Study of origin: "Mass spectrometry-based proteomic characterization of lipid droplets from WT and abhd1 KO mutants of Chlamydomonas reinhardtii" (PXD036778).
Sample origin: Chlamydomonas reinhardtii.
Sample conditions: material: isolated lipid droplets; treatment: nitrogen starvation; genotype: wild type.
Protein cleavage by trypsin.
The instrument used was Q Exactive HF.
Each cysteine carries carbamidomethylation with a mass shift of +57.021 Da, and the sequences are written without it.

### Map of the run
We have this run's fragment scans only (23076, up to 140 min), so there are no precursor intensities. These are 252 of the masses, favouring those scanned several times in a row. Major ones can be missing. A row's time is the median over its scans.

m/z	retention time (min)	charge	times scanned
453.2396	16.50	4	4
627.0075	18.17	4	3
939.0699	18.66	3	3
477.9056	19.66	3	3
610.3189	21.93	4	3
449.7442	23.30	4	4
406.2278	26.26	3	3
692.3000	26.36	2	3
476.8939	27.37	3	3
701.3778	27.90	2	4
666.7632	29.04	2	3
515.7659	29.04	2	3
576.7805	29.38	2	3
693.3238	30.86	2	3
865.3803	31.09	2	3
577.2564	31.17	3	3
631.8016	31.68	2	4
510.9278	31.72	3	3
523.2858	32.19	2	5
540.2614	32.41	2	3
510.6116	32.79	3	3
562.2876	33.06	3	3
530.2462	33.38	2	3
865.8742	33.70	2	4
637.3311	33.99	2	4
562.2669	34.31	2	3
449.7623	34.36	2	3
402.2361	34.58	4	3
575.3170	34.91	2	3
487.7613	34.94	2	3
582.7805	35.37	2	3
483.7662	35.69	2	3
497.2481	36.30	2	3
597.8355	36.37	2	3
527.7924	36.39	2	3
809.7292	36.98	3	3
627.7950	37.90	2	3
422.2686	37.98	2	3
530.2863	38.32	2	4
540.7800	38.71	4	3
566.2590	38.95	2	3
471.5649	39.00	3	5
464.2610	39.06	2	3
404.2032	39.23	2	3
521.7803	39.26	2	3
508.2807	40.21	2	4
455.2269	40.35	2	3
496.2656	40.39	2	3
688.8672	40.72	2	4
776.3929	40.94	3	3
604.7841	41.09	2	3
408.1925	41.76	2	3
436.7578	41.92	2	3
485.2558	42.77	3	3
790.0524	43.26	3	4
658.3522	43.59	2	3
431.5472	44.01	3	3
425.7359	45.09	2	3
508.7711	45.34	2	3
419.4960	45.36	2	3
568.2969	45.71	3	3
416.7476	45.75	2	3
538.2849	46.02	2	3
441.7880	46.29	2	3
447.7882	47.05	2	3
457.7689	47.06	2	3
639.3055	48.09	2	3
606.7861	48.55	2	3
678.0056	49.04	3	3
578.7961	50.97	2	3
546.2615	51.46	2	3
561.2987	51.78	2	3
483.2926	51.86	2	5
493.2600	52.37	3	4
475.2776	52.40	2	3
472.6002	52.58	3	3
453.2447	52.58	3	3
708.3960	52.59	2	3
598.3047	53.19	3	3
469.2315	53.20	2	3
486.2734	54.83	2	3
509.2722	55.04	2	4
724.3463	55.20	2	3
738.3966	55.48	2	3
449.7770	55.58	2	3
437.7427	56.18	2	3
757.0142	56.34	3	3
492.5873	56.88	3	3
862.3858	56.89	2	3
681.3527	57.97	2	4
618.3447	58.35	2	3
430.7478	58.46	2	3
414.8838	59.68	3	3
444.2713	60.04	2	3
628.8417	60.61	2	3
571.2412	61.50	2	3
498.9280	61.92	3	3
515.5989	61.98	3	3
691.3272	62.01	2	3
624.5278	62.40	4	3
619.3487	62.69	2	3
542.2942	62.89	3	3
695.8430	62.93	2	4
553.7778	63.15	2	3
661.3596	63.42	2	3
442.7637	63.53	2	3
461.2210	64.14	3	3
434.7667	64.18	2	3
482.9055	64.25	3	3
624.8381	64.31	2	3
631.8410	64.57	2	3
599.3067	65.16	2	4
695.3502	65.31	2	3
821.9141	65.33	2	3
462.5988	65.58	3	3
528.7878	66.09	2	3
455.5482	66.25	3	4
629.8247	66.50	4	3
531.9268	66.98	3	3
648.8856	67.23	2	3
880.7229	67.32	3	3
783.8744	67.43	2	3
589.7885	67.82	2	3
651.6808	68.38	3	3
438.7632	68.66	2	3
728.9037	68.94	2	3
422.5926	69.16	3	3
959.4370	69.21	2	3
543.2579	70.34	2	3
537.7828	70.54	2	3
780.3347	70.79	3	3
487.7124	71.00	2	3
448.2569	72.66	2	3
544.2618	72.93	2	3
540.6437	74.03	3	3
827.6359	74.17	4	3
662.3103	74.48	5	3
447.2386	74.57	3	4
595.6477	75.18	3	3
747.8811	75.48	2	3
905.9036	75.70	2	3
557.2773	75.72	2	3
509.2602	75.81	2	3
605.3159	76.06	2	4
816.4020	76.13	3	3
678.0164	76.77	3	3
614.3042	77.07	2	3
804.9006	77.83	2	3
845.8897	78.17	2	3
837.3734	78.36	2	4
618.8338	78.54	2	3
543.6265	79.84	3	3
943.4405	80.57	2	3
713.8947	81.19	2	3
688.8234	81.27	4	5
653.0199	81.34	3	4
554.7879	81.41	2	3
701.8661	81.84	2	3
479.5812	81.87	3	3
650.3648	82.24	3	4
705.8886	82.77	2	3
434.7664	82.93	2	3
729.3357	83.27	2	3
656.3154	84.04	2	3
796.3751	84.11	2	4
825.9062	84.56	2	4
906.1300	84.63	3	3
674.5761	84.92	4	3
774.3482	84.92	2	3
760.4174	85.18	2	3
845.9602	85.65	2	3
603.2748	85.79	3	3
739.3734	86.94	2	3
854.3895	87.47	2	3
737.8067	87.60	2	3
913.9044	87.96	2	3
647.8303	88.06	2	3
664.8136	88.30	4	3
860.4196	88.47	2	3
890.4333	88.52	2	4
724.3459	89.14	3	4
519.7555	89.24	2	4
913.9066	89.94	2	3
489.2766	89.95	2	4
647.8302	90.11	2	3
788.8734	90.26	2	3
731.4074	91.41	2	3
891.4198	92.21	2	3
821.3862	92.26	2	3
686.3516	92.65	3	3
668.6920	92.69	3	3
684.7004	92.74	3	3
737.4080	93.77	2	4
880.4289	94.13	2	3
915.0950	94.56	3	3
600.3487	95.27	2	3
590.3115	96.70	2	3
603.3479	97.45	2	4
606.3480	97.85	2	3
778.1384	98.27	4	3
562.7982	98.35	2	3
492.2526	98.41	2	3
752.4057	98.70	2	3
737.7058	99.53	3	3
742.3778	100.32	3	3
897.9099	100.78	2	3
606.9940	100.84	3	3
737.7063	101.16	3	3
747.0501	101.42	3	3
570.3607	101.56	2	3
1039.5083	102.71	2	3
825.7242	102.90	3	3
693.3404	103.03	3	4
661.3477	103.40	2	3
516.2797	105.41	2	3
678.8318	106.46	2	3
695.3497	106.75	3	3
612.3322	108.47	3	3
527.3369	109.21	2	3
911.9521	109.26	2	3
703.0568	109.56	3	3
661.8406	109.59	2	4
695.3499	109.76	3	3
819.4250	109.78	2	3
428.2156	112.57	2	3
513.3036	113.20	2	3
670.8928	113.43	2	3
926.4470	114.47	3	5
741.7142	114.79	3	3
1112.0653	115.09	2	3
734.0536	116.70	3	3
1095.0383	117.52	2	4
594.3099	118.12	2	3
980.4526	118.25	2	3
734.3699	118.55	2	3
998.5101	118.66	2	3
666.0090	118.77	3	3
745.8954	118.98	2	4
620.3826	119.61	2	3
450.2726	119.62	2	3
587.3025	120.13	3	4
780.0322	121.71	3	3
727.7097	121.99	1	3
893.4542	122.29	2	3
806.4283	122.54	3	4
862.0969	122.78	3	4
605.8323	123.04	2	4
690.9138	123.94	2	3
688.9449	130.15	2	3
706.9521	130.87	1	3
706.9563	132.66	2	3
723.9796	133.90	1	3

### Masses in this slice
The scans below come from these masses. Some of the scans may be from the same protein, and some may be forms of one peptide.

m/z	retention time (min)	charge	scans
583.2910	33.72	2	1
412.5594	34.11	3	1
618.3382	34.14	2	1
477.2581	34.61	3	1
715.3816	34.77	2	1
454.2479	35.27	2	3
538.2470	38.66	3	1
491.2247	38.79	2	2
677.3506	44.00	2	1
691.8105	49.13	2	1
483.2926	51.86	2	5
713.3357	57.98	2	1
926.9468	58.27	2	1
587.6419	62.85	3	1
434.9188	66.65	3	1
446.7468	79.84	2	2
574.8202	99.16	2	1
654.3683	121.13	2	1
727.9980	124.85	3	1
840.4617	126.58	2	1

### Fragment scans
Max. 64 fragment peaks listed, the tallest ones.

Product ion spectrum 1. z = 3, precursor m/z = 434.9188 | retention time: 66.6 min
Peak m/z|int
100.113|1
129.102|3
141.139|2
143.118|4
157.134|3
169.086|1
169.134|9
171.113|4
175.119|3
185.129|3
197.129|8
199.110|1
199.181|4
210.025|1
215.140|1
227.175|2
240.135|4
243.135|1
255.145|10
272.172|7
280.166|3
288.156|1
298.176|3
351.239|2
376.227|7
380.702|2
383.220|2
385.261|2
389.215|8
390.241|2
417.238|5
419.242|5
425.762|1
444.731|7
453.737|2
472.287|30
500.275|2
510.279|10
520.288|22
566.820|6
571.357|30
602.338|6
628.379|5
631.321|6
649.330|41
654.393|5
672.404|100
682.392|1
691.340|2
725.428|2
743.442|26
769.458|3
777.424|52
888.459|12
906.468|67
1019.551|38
Potential peptides: {"VALLEKETFPR": "99%"}
Source protein: FAD-binding domain-containing protein (CHLRE_16g690431v5, A8JAG1)
Ions assigned: 906.468 y7+; 777.424 y6+; 649.330 y5+; 1019.551 y8+; 520.288 y4+; 888.459 y7-H2O+; 255.145 y2-NH3+; 510.279 y8++; 389.215 y6++; 272.172 y2+; 444.731 y7-H2O++; 602.338 y10++; 566.820 y9++; 631.321 y5-H2O+; 419.242 y3+; 199.181 internal-LL-CO; 171.113 b2+; 143.118 a2+; 185.129 internal-AL; 157.134 internal-AL-CO; 175.119 y1+; 380.702 y6-NH3++; 227.175 internal-LL; 500.275 internal-LEKE; 453.737 y7++; 243.135 internal-LE; 215.140 internal-LE-CO

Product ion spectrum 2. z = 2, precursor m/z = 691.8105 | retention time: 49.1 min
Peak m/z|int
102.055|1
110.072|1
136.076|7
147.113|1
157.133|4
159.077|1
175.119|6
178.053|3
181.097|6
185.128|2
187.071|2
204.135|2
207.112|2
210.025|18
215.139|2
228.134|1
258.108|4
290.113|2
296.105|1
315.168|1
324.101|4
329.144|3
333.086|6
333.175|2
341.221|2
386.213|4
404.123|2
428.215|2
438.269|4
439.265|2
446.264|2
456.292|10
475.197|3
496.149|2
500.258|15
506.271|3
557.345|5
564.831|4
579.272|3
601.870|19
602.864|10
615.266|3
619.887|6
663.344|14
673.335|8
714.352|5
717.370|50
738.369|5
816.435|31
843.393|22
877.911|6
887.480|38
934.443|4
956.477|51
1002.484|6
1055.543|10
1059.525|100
Potential peptides: {"YCGDAVCTPAIR": "99%"}
Source protein: FAD-binding domain-containing protein (CHLRE_16g690431v5, A8JAG1)
Ions assigned: 1059.525 y10+; 717.370 y6+; 887.480 y8+; 816.435 y7+; 456.292 y4+; 136.076 imm(Y); 333.086 internal-CGD; 175.119 y1+; 557.345 y5+; 157.133 internal-AI-CO; 324.101 b2+; 185.128 internal-AI; 404.123 internal-CGDA; 187.071 internal-DA; 439.265 y4-NH3+; 496.149 b4+; 159.077 internal-DA-CO; 296.105 a2+

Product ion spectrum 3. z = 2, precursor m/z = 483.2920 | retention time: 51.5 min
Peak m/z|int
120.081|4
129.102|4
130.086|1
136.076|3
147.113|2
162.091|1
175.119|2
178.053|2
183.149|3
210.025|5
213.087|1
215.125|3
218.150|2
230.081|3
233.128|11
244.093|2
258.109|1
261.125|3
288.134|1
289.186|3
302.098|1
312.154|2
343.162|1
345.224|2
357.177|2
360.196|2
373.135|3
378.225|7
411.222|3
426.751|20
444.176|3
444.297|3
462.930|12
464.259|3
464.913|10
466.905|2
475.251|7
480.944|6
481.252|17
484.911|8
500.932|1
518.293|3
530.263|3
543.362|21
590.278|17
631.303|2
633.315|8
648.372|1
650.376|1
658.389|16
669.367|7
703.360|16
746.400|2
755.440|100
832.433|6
Potential peptides: {"LPPDVVVAR": "99%"}
Source protein: Cytochrome b-c1 complex subunit 7 (CHLRE_06g262700v5, A8HX89)
Ions assigned: 755.440 y7+; 543.362 y5+; 426.751 y8++; 658.389 y6+; 378.225 y7++; 444.297 y4+; 183.149 a2+; 411.222 internal-PDVV; 175.119 y1+; 312.154 internal-PDV; 345.224 y3+; 213.087 internal-PD

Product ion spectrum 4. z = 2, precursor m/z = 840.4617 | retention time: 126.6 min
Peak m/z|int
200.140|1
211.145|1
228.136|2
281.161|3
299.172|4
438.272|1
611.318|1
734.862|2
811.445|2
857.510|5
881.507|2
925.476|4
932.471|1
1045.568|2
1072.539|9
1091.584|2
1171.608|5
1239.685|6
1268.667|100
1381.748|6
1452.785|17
Potential peptides: {"QVALPVFNSLATTYR": "99%"}
Source protein: Cytochrome b-c1 complex subunit 7 (CHLRE_06g262700v5, A8HX89)
Ions assigned: 1268.667 y11+; 1452.785 y13+; 1072.539 y9+; 1381.748 y12+; 1171.608 y10+; 925.476 y8+; 299.172 b3+; 281.161 b3-H2O+; 228.136 b2+; 811.445 y7+; 611.318 y5+; 200.140 a2+; 211.145 internal-LP

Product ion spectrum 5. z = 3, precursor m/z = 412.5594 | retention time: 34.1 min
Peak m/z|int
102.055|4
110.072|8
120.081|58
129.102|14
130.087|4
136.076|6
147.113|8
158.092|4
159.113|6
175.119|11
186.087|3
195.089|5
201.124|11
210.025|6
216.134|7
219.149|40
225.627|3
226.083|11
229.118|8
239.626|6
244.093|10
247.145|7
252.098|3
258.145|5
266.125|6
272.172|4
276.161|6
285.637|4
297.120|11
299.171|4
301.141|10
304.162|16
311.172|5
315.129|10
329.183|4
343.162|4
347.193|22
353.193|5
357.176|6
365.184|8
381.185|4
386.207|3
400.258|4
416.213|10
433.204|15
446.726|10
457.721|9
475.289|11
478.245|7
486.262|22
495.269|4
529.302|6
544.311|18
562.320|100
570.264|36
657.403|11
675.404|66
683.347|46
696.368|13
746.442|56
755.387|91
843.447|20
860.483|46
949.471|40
Potential peptides: {"FVENALSKAEK": "99%"}
Source protein: FAD-binding domain-containing protein (CHLRE_16g690431v5, A8JAG1)
Ions assigned: 562.320 y5+; 675.404 y6+; 120.081 imm(F); 746.442 y7+; 860.483 y8+; 219.149 a2+; 347.193 y3+; 486.262 y9-H2O++; 544.311 y5-H2O+; 129.102 y1-H2O+; 201.124 internal-LS; 297.120 internal-ENA-H2O; 226.083 internal-EN-H2O; 475.289 y4+; 416.213 internal-SKAE; 315.129 internal-ENA; 244.093 internal-EN; 147.113 y1+; 229.118 internal-VE; 247.145 b2+; 216.134 internal-SK; 258.145 y2-H2O+; 130.087 y1-NH3+; 400.258 internal-ALSK; 495.269 y9++; 343.162 internal-VEN; 329.183 y3-H2O+; 158.092 internal-NA-CO; 299.171 internal-NAL; 102.055 imm(E); 186.087 internal-NA

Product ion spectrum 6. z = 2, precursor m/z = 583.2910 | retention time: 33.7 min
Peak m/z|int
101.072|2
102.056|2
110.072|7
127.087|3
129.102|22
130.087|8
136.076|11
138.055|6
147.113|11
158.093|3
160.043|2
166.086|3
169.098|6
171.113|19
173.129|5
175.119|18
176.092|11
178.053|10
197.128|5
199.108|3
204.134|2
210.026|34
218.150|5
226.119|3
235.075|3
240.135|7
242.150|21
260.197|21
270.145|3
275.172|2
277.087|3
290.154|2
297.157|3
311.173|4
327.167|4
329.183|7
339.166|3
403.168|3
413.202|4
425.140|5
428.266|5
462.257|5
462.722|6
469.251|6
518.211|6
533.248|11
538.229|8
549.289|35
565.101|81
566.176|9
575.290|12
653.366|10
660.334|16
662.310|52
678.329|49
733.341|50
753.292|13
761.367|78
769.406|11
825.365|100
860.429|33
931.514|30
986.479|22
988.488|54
Potential peptides: {"LGAVM[Oxidation]ESSDLK": "99%"}
Source protein: RCK N-terminal domain-containing protein (CHLRE_04g220200v5, A0A2K3DU70)
Ions assigned: 825.365 y7+; 761.367 y7-CH4SO+; 678.329 y6+; 549.289 y5+; 129.102 y1-H2O+; 242.150 b3+; 260.197 y2+; 171.113 b2+; 147.113 y1+; 130.087 y1-NH3+; 462.722 y8++; 462.257 y4+; 102.056 imm(E)

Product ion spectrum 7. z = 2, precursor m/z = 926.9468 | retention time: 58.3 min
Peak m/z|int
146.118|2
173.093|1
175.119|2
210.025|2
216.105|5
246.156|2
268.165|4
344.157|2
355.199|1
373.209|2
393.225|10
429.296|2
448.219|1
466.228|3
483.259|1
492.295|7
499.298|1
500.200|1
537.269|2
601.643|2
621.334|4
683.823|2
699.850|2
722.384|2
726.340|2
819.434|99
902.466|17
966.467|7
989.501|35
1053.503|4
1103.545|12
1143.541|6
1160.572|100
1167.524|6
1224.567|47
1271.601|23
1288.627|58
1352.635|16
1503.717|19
Potential peptides: {"ATLSQQGNSM[Oxidation]PTEVFAR": "99%"}
Source protein: Oxidoreductase (CHLRE_12g559350v5, A0A2K3D5K8)
Ions assigned: 1160.572 y11-CH4SO+; 819.434 y7+; 1288.627 y12-CH4SO+; 1224.567 y11+; 989.501 y9-CH4SO+; 1503.717 y14-CH4SO+; 1352.635 y12+; 1103.545 y10-CH4SO+; 393.225 y3+; 966.467 y8+; 492.295 y4+; 1053.503 y9+; 268.165 b3-H2O+; 621.334 y5+; 344.157 internal-SQQ; 373.209 b4+; 722.384 y6+; 175.119 y1+; 246.156 y2+; 355.199 b4-H2O+; 483.259 b5-H2O+; 173.093 b2+

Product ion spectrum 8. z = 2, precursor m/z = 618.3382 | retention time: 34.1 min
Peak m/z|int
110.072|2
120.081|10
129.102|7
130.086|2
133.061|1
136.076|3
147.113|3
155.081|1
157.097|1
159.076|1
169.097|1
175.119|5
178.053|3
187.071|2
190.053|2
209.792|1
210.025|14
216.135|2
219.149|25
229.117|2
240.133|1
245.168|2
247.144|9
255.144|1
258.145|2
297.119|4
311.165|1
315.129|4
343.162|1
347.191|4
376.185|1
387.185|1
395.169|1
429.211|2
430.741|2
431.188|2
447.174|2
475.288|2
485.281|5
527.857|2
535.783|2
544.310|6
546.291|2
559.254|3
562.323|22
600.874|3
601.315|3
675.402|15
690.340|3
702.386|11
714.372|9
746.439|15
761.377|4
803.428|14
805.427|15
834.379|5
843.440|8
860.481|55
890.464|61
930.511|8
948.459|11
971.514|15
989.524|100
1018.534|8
Same neutral mass as scan 5, in a different charge state and at about the same time. The peaks in common include that scan's b2+, y1+, y3+, y4+, y5+, y6+, y7+ and y8+.
Potential peptides: {"FVENALSKAEK": "90%"}
Source protein: FAD-binding domain-containing protein (CHLRE_16g690431v5, A8JAG1)
Ions assigned: 989.524 y9+; 860.481 y8+; 219.149 a2+; 562.323 y5+; 675.402 y6+; 746.439 y7+; 971.514 y9-H2O+; 120.081 imm(F); 247.144 b2+; 129.102 y1-H2O+; 544.310 y5-H2O+; 347.191 y3+; 315.129 internal-ENA; 761.377 b7+; 297.119 internal-ENA-H2O; 147.113 y1+; 216.135 internal-SK; 258.145 y2-H2O+; 130.086 y1-NH3+; 475.288 y4+; 430.741 y8++; 229.117 internal-VE; 343.162 internal-VEN; 376.185 b3+

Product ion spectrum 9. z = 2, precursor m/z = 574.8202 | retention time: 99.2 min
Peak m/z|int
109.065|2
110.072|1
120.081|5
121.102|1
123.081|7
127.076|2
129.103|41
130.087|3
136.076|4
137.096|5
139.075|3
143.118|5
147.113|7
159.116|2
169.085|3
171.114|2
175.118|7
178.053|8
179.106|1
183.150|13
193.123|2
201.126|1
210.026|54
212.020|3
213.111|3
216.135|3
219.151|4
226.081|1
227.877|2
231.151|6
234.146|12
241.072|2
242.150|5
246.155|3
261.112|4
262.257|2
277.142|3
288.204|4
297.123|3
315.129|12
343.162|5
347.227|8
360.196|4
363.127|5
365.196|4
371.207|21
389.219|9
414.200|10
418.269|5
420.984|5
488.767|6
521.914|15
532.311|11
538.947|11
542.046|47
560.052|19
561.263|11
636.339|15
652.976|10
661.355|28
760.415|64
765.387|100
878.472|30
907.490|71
Potential peptides: {"[Acetyl]-AKFVENALSK": "98%"}
Source protein: FAD-binding domain-containing protein (CHLRE_16g690431v5, A8JAG1)
Ions assigned: 907.490 y8+; 760.415 y7+; 129.103 y1-H2O+; 661.355 y6+; 371.207 b3-H2O+; 234.146 y2+; 315.129 internal-ENA; 532.311 y5+; 414.200 internal-VENA; 389.219 b3+; 347.227 y3+; 147.113 y1+; 120.081 imm(F); 418.269 y4+; 343.162 internal-VEN; 242.150 b2+; 130.087 y1-NH3+; 216.135 y2-H2O+

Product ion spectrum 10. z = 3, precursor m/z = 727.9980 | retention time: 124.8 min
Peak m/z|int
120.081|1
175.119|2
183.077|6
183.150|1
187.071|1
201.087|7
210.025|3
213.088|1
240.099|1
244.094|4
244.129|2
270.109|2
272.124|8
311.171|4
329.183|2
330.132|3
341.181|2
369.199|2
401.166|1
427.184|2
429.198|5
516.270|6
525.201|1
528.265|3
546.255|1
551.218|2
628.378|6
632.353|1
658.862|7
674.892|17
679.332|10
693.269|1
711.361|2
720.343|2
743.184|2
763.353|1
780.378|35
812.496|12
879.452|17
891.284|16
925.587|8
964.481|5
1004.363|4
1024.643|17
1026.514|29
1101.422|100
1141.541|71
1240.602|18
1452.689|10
Potential peptides: {"[Acetyl]-SAAEQGSGPDVDFVTYFGHR": "99%"}
Source protein: Thioredoxin domain-containing protein (CHLRE_16g647534v5, A0A2K3CSL7)
Ions assigned: 1141.541 y9+; 780.378 y6+; 1026.514 y8+; 1240.602 y10+; 879.452 y7+; 1452.689 y12+; 679.332 y5+; 272.124 b3+; 201.087 b2+; 183.077 b2-H2O+; 516.270 y4+; 330.132 internal-DVD; 175.119 y1+; 427.184 internal-PDVD; 270.109 internal-GPD; 244.129 a3+; 369.199 y3+; 763.353 y6-NH3+; 213.088 internal-PD; 401.166 b4+; 120.081 imm(F)

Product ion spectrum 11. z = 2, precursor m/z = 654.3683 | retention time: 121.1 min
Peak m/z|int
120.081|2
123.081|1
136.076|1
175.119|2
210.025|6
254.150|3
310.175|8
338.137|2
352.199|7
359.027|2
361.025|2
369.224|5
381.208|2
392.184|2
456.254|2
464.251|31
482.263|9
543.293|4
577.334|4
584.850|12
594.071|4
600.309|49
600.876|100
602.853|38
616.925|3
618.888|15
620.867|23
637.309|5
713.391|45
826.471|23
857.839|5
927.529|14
Potential peptides: {"[Gln->pyro-Glu]-QVVATLLGSSPPR": "99%"}
Source protein: Oxidoreductase (CHLRE_12g559350v5, A0A2K3D5K8)
Ions assigned: 600.309 y6+; 713.391 y7+; 464.251 b5-H2O+; 826.471 y8+; 927.529 y9+; 482.263 b5+; 310.175 b3+; 352.199 y3-NH3+; 369.224 y3+; 577.334 b6-H2O+; 543.293 y5+; 381.208 b4+; 456.254 y4+; 175.119 y1+

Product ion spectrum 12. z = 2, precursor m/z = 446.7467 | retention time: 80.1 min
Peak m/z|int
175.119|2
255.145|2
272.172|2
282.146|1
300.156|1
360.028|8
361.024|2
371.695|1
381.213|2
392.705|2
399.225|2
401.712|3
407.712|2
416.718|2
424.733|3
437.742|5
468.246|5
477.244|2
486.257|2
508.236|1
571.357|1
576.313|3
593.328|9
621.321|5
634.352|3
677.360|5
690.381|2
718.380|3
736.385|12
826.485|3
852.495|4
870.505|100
Potential peptides: {"GLVTDIPR with a sodium ion in place of a proton (+21.982 Da); the site is not settled": "30%"}
Source protein: Uncharacterized protein (CHLRE_02g107400v5, A0A2K3E2R4), if the peptide is right
Ions assigned: 593.328 a6+; 621.321 b6+; 437.742 prec-H2O++; 718.380 b7+; 255.145 y2-NH3+; 272.172 y2+; 175.119 y1+; 690.381 a7+; 508.236 b5+

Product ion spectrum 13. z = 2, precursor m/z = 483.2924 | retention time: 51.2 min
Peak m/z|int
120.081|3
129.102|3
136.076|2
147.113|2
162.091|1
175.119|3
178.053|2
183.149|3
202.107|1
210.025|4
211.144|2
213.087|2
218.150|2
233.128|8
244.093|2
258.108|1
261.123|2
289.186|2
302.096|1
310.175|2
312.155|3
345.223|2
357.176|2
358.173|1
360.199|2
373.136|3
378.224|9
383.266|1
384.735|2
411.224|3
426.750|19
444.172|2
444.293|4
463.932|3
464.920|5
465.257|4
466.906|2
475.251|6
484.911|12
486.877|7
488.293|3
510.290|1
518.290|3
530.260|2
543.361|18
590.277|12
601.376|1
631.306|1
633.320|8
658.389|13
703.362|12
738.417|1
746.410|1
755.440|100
Same precursor as scan 3 and at about the same time. Recurring here: scan 3's y1+, y3+, y4+, y5+, y6+, y7+, y7++ and y8++.
Potential peptides: {"LPPDVVVAR": "99%"}
Source protein: Cytochrome b-c1 complex subunit 7 (CHLRE_06g262700v5, A8HX89)
Ions assigned: 755.440 y7+; 426.750 y8++; 543.361 y5+; 658.389 y6+; 378.224 y7++; 444.293 y4+; 411.224 internal-PDVV; 312.155 internal-PDV; 183.149 a2+; 175.119 y1+; 211.144 b2+; 345.223 y3+; 213.087 internal-PD; 738.417 y7-NH3+; 510.290 internal-PDVVV

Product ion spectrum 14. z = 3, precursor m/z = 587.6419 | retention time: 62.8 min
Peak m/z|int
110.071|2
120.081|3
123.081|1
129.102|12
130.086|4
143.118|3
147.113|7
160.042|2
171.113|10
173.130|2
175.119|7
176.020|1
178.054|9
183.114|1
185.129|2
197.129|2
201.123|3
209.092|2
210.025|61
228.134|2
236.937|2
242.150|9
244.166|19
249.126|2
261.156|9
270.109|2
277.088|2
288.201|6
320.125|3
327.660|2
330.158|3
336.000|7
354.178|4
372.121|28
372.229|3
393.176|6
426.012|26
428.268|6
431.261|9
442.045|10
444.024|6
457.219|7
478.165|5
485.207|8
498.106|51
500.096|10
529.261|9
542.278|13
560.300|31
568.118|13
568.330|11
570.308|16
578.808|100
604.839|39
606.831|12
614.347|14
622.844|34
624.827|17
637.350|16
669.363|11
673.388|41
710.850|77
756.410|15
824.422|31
Relative to scan 6, this peptide measures about 595.34 Da heavier. Shared peaks include that scan's b2+, b3+ and y1+.
Potential peptides: {"LGAVM[Oxidation]ESSDLKELQPK": "99%"}
Source protein: RCK N-terminal domain-containing protein (CHLRE_04g220200v5, A0A2K3DU70)
Ions assigned: 710.850 y12++; 824.422 y15++; 244.166 y2+; 614.347 y5+; 129.102 y1-H2O+; 171.113 b2+; 242.150 b3+; 147.113 y1+; 428.268 y7++; 130.086 y1-NH3+; 143.118 a2+; 372.229 y3+; 228.134 internal-GAV

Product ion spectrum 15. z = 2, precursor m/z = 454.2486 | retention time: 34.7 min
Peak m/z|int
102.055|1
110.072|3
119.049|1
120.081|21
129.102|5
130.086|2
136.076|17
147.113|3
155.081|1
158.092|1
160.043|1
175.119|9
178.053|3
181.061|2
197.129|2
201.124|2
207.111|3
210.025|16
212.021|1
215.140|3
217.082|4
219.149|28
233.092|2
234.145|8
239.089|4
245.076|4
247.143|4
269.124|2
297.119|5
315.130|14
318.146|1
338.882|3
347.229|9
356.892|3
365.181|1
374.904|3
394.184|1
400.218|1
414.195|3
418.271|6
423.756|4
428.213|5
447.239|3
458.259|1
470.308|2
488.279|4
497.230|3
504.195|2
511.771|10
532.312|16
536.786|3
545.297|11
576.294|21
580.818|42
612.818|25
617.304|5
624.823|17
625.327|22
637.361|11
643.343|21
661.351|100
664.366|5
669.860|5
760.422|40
Compared with scan 5, the neutral mass is about 328.17 Da lighter. Shared peaks include scan 5's b2+ and y1+. Moved by the same mass: that scan's y5+ to 234.145 (y2+ here), y6+ to 347.229 (y3+ here), y7+ to 418.271 (y4+ here), y8+ to 532.312 (y5+ here).
Potential peptides: {"FVENALSK": "99%"}
Source protein: FAD-binding domain-containing protein (CHLRE_16g690431v5, A8JAG1)
Ions assigned: 661.351 y6+; 760.422 y7+; 219.149 a2+; 120.081 imm(F); 643.343 y6-H2O+; 532.312 y5+; 315.130 internal-ENA; 347.229 y3+; 234.145 y2+; 418.271 y4+; 428.213 internal-ENAL; 129.102 y1-H2O+; 297.119 internal-ENA-H2O; 247.143 b2+; 147.113 y1+; 201.124 y4-NH3++; 130.086 y1-NH3+; 102.055 imm(E)

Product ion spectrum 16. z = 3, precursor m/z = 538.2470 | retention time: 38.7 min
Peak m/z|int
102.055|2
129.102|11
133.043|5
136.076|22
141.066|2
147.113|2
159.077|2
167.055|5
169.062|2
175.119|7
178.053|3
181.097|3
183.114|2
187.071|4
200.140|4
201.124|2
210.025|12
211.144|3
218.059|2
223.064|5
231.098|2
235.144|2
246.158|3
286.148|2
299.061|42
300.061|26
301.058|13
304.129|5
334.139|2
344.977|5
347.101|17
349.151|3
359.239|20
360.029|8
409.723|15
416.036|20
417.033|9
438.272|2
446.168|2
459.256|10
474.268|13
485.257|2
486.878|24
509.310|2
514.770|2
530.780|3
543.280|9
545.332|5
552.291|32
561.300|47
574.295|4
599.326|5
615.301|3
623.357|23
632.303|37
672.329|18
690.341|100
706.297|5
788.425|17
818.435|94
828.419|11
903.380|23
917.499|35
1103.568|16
Potential peptides: {"EGYCGEVKESDLAR": "99%"}
Source protein: FAD-binding domain-containing protein (CHLRE_16g690431v5, A8JAG1)
Ions assigned: 690.341 y6+; 818.435 y7+; 561.300 y5+; 632.303 y11++; 917.499 y8+; 552.291 y10++; 136.076 imm(Y); 359.239 y3+; 672.329 y6-H2O+; 347.101 internal-CGE; 1103.568 y10+; 409.723 y7++; 474.268 y4+; 459.256 y8++; 543.280 y5-H2O+; 175.119 y1+; 133.043 imm(C(cam)); 187.071 b2+; 246.158 y2+; 169.062 b2-H2O+; 102.055 a1+; 446.168 internal-CGEV; 218.059 internal-CG; 514.770 y9-H2O++; 159.077 a2+

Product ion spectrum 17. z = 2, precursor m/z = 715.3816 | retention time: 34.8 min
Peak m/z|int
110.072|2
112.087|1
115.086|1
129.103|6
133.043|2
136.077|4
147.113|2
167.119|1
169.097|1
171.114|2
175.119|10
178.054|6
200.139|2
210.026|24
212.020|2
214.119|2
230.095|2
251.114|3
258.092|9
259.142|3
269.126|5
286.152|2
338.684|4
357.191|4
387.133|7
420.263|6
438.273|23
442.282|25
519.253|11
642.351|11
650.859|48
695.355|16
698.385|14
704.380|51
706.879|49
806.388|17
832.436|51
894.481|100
Potential peptides: {"ERAQLGAPAPYTR": "99%"}
Source protein: Cytochrome b-c1 complex subunit 7 (CHLRE_06g262700v5, A8HX89)
Ions assigned: 894.481 b9+; 832.436 y8+; 704.380 y6+; 706.879 prec-NH3++; 650.859 y12++; 519.253 y4-NH3+; 642.351 y12-NH3++; 175.119 y1+; 269.126 b2-NH3+; 357.191 b3+; 136.077 imm(Y); 259.142 y2-NH3+; 286.152 b2+; 171.114 internal-LG; 169.097 internal-AP; 112.087 imm(R-NH3)

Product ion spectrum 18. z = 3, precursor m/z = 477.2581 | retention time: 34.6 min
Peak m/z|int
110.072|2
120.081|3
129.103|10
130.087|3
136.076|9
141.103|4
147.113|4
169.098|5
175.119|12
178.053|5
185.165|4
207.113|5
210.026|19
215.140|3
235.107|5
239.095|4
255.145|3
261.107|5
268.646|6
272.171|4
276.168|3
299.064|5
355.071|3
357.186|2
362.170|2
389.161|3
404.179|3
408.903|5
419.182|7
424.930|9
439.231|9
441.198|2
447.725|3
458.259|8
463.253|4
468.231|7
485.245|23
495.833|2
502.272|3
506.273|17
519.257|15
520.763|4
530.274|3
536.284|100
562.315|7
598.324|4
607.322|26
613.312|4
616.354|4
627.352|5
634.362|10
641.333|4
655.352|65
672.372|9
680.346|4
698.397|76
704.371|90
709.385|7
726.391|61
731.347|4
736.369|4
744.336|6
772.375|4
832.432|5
The same neutral mass as scan 17, in a different charge state and at about the same time. Recurring here: that scan's b3+, y1+, y6+ and y8+.
Potential peptides: {"ERAQLGAPAPYTR": "99%"}
Source protein: Cytochrome b-c1 complex subunit 7 (CHLRE_06g262700v5, A8HX89)
Ions assigned: 536.284 y4+; 704.371 y6+; 698.397 a7+; 655.352 b6+; 726.391 b7+; 607.322 y5+; 485.245 b4+; 519.257 y4-NH3+; 175.119 y1+; 439.231 y3+; 136.076 imm(Y); 268.646 y4++; 169.098 internal-AP; 832.432 y8+; 141.103 internal-AP-CO; 276.168 y2+; 357.186 b3+; 362.170 internal-PYT

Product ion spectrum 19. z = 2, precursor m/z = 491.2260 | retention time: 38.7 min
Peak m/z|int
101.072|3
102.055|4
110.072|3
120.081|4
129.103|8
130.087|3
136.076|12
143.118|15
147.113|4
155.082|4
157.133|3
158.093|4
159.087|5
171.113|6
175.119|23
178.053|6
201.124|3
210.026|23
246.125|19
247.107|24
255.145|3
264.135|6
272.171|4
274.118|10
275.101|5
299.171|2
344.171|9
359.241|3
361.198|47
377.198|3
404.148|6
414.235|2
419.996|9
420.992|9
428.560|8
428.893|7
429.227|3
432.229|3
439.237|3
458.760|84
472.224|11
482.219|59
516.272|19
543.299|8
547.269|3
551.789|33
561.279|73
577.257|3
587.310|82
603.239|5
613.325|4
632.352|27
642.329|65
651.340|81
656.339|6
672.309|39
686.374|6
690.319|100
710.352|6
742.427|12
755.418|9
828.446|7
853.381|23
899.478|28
Potential peptides: {"QYEAEWR": "99%"}
Source protein: FAD-binding domain-containing protein (CHLRE_16g690431v5, A8JAG1)
Ions assigned: 690.319 y5+; 561.279 y4+; 482.219 prec-H2O++; 361.198 y2+; 672.309 y5-H2O+; 175.119 y1+; 853.381 y6+; 136.076 imm(Y); 472.224 y3-H2O+; 274.118 b2-H2O+; 344.171 y2-NH3+; 404.148 b3-NH3+; 264.135 a2+; 275.101 b2-NH3+; 603.239 b5-H2O+; 158.093 y1-NH3+; 102.055 imm(E); 101.072 a1+

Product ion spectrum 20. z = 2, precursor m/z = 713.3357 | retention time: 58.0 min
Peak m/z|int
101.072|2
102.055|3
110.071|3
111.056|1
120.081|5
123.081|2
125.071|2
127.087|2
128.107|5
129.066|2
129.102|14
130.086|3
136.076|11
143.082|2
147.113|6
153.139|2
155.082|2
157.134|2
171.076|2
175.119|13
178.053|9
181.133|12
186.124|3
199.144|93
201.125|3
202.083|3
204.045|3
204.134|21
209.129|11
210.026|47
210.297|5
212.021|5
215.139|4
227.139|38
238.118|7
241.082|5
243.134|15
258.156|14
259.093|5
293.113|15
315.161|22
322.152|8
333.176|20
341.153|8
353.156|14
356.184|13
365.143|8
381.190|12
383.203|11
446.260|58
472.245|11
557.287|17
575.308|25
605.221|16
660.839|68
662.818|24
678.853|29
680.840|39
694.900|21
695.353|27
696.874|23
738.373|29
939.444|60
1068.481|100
Potential peptides: unassigned

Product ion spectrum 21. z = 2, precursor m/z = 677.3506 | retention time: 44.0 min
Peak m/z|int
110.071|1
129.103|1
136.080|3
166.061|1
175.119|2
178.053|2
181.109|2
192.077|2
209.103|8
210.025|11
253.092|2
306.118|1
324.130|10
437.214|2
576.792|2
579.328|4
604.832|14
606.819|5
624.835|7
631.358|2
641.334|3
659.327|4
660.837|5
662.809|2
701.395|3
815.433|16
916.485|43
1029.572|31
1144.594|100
Potential peptides: {"AHDITNAVNLER selected as M+1": "99%"}
Source protein: RCK N-terminal domain-containing protein (CHLRE_04g220200v5, A0A2K3DU70)
Ions assigned: 1144.594 y10+; 916.485 y8+; 1029.572 y9+; 815.433 y7+; 324.130 b3+; 209.103 b2+; 701.395 y6+; 641.334 y11++; 175.119 y1+; 181.109 a2+; 253.092 internal-HD; 437.214 b4+; 306.118 b3-H2O+; 110.071 imm(H)

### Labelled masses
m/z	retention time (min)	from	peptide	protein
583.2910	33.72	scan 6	LGAVM[Oxidation]ESSDLK	RCK N-terminal domain-containing protein (A0A2K3DU70)
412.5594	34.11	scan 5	FVENALSKAEK	FAD-binding domain-containing protein (A8JAG1)
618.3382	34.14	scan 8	FVENALSKAEK	FAD-binding domain-containing protein (A8JAG1)
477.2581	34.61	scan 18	ERAQLGAPAPYTR	Cytochrome b-c1 complex subunit 7 (A8HX89)
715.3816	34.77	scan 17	ERAQLGAPAPYTR	Cytochrome b-c1 complex subunit 7 (A8HX89)
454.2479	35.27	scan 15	FVENALSK	FAD-binding domain-containing protein (A8JAG1)
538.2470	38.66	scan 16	EGYCGEVKESDLAR	FAD-binding domain-containing protein (A8JAG1)
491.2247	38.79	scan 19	QYEAEWR	FAD-binding domain-containing protein (A8JAG1)
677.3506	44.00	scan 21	AHDITNAVNLER selected as M+1	RCK N-terminal domain-containing protein (A0A2K3DU70)
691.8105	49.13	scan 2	YCGDAVCTPAIR	FAD-binding domain-containing protein (A8JAG1)
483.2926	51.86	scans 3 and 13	LPPDVVVAR	Cytochrome b-c1 complex subunit 7 (A8HX89)
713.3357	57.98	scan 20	unlabelled	-
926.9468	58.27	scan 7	ATLSQQGNSM[Oxidation]PTEVFAR	Oxidoreductase (A0A2K3D5K8)
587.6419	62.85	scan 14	LGAVM[Oxidation]ESSDLKELQPK	RCK N-terminal domain-containing protein (A0A2K3DU70)
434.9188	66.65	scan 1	VALLEKETFPR	FAD-binding domain-containing protein (A8JAG1)
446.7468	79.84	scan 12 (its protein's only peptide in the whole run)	GLVTDIPR, carrying a sodium ion in place of a proton (+21.982 Da) at an undetermined site (only a guess)	Uncharacterized protein (A0A2K3E2R4), if the peptide is right (rests on one peptide)
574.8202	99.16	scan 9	[Acetyl]-AKFVENALSK	FAD-binding domain-containing protein (A8JAG1)
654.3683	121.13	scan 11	[Gln->pyro-Glu]-QVVATLLGSSPPR	Oxidoreductase (A0A2K3D5K8)
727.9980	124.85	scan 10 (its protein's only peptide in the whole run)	[Acetyl]-SAAEQGSGPDVDFVTYFGHR	Thioredoxin domain-containing protein (A0A2K3CSL7) (rests on one peptide)
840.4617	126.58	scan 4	QVALPVFNSLATTYR	Cytochrome b-c1 complex subunit 7 (A8HX89)

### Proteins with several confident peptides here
- Scans 1, 2, 5, 8, 9, 15, 16 and 19: 7 peptides of FAD-binding domain-containing protein (CHLRE_16g690431v5, A8JAG1). These scans cover residues 2-14, 88-98, 101-112, 290-303 and 396-402 of its 494 residues.
- Scans 3, 4, 13, 17 and 18: 3 peptides of Cytochrome b-c1 complex subunit 7 (CHLRE_06g262700v5, A8HX89). These scans cover residues 7-21, 54-62 and 107-119 of its 123 residues.
- Scans 6, 14 and 21: 3 peptides of RCK N-terminal domain-containing protein (CHLRE_04g220200v5, A0A2K3DU70). These scans cover residues 821-836 and 942-953 of its 1069 residues.
- Scans 7 and 11: 2 peptides of Oxidoreductase (CHLRE_12g559350v5, A0A2K3D5K8). These scans cover residues 218-247 of its 308 residues.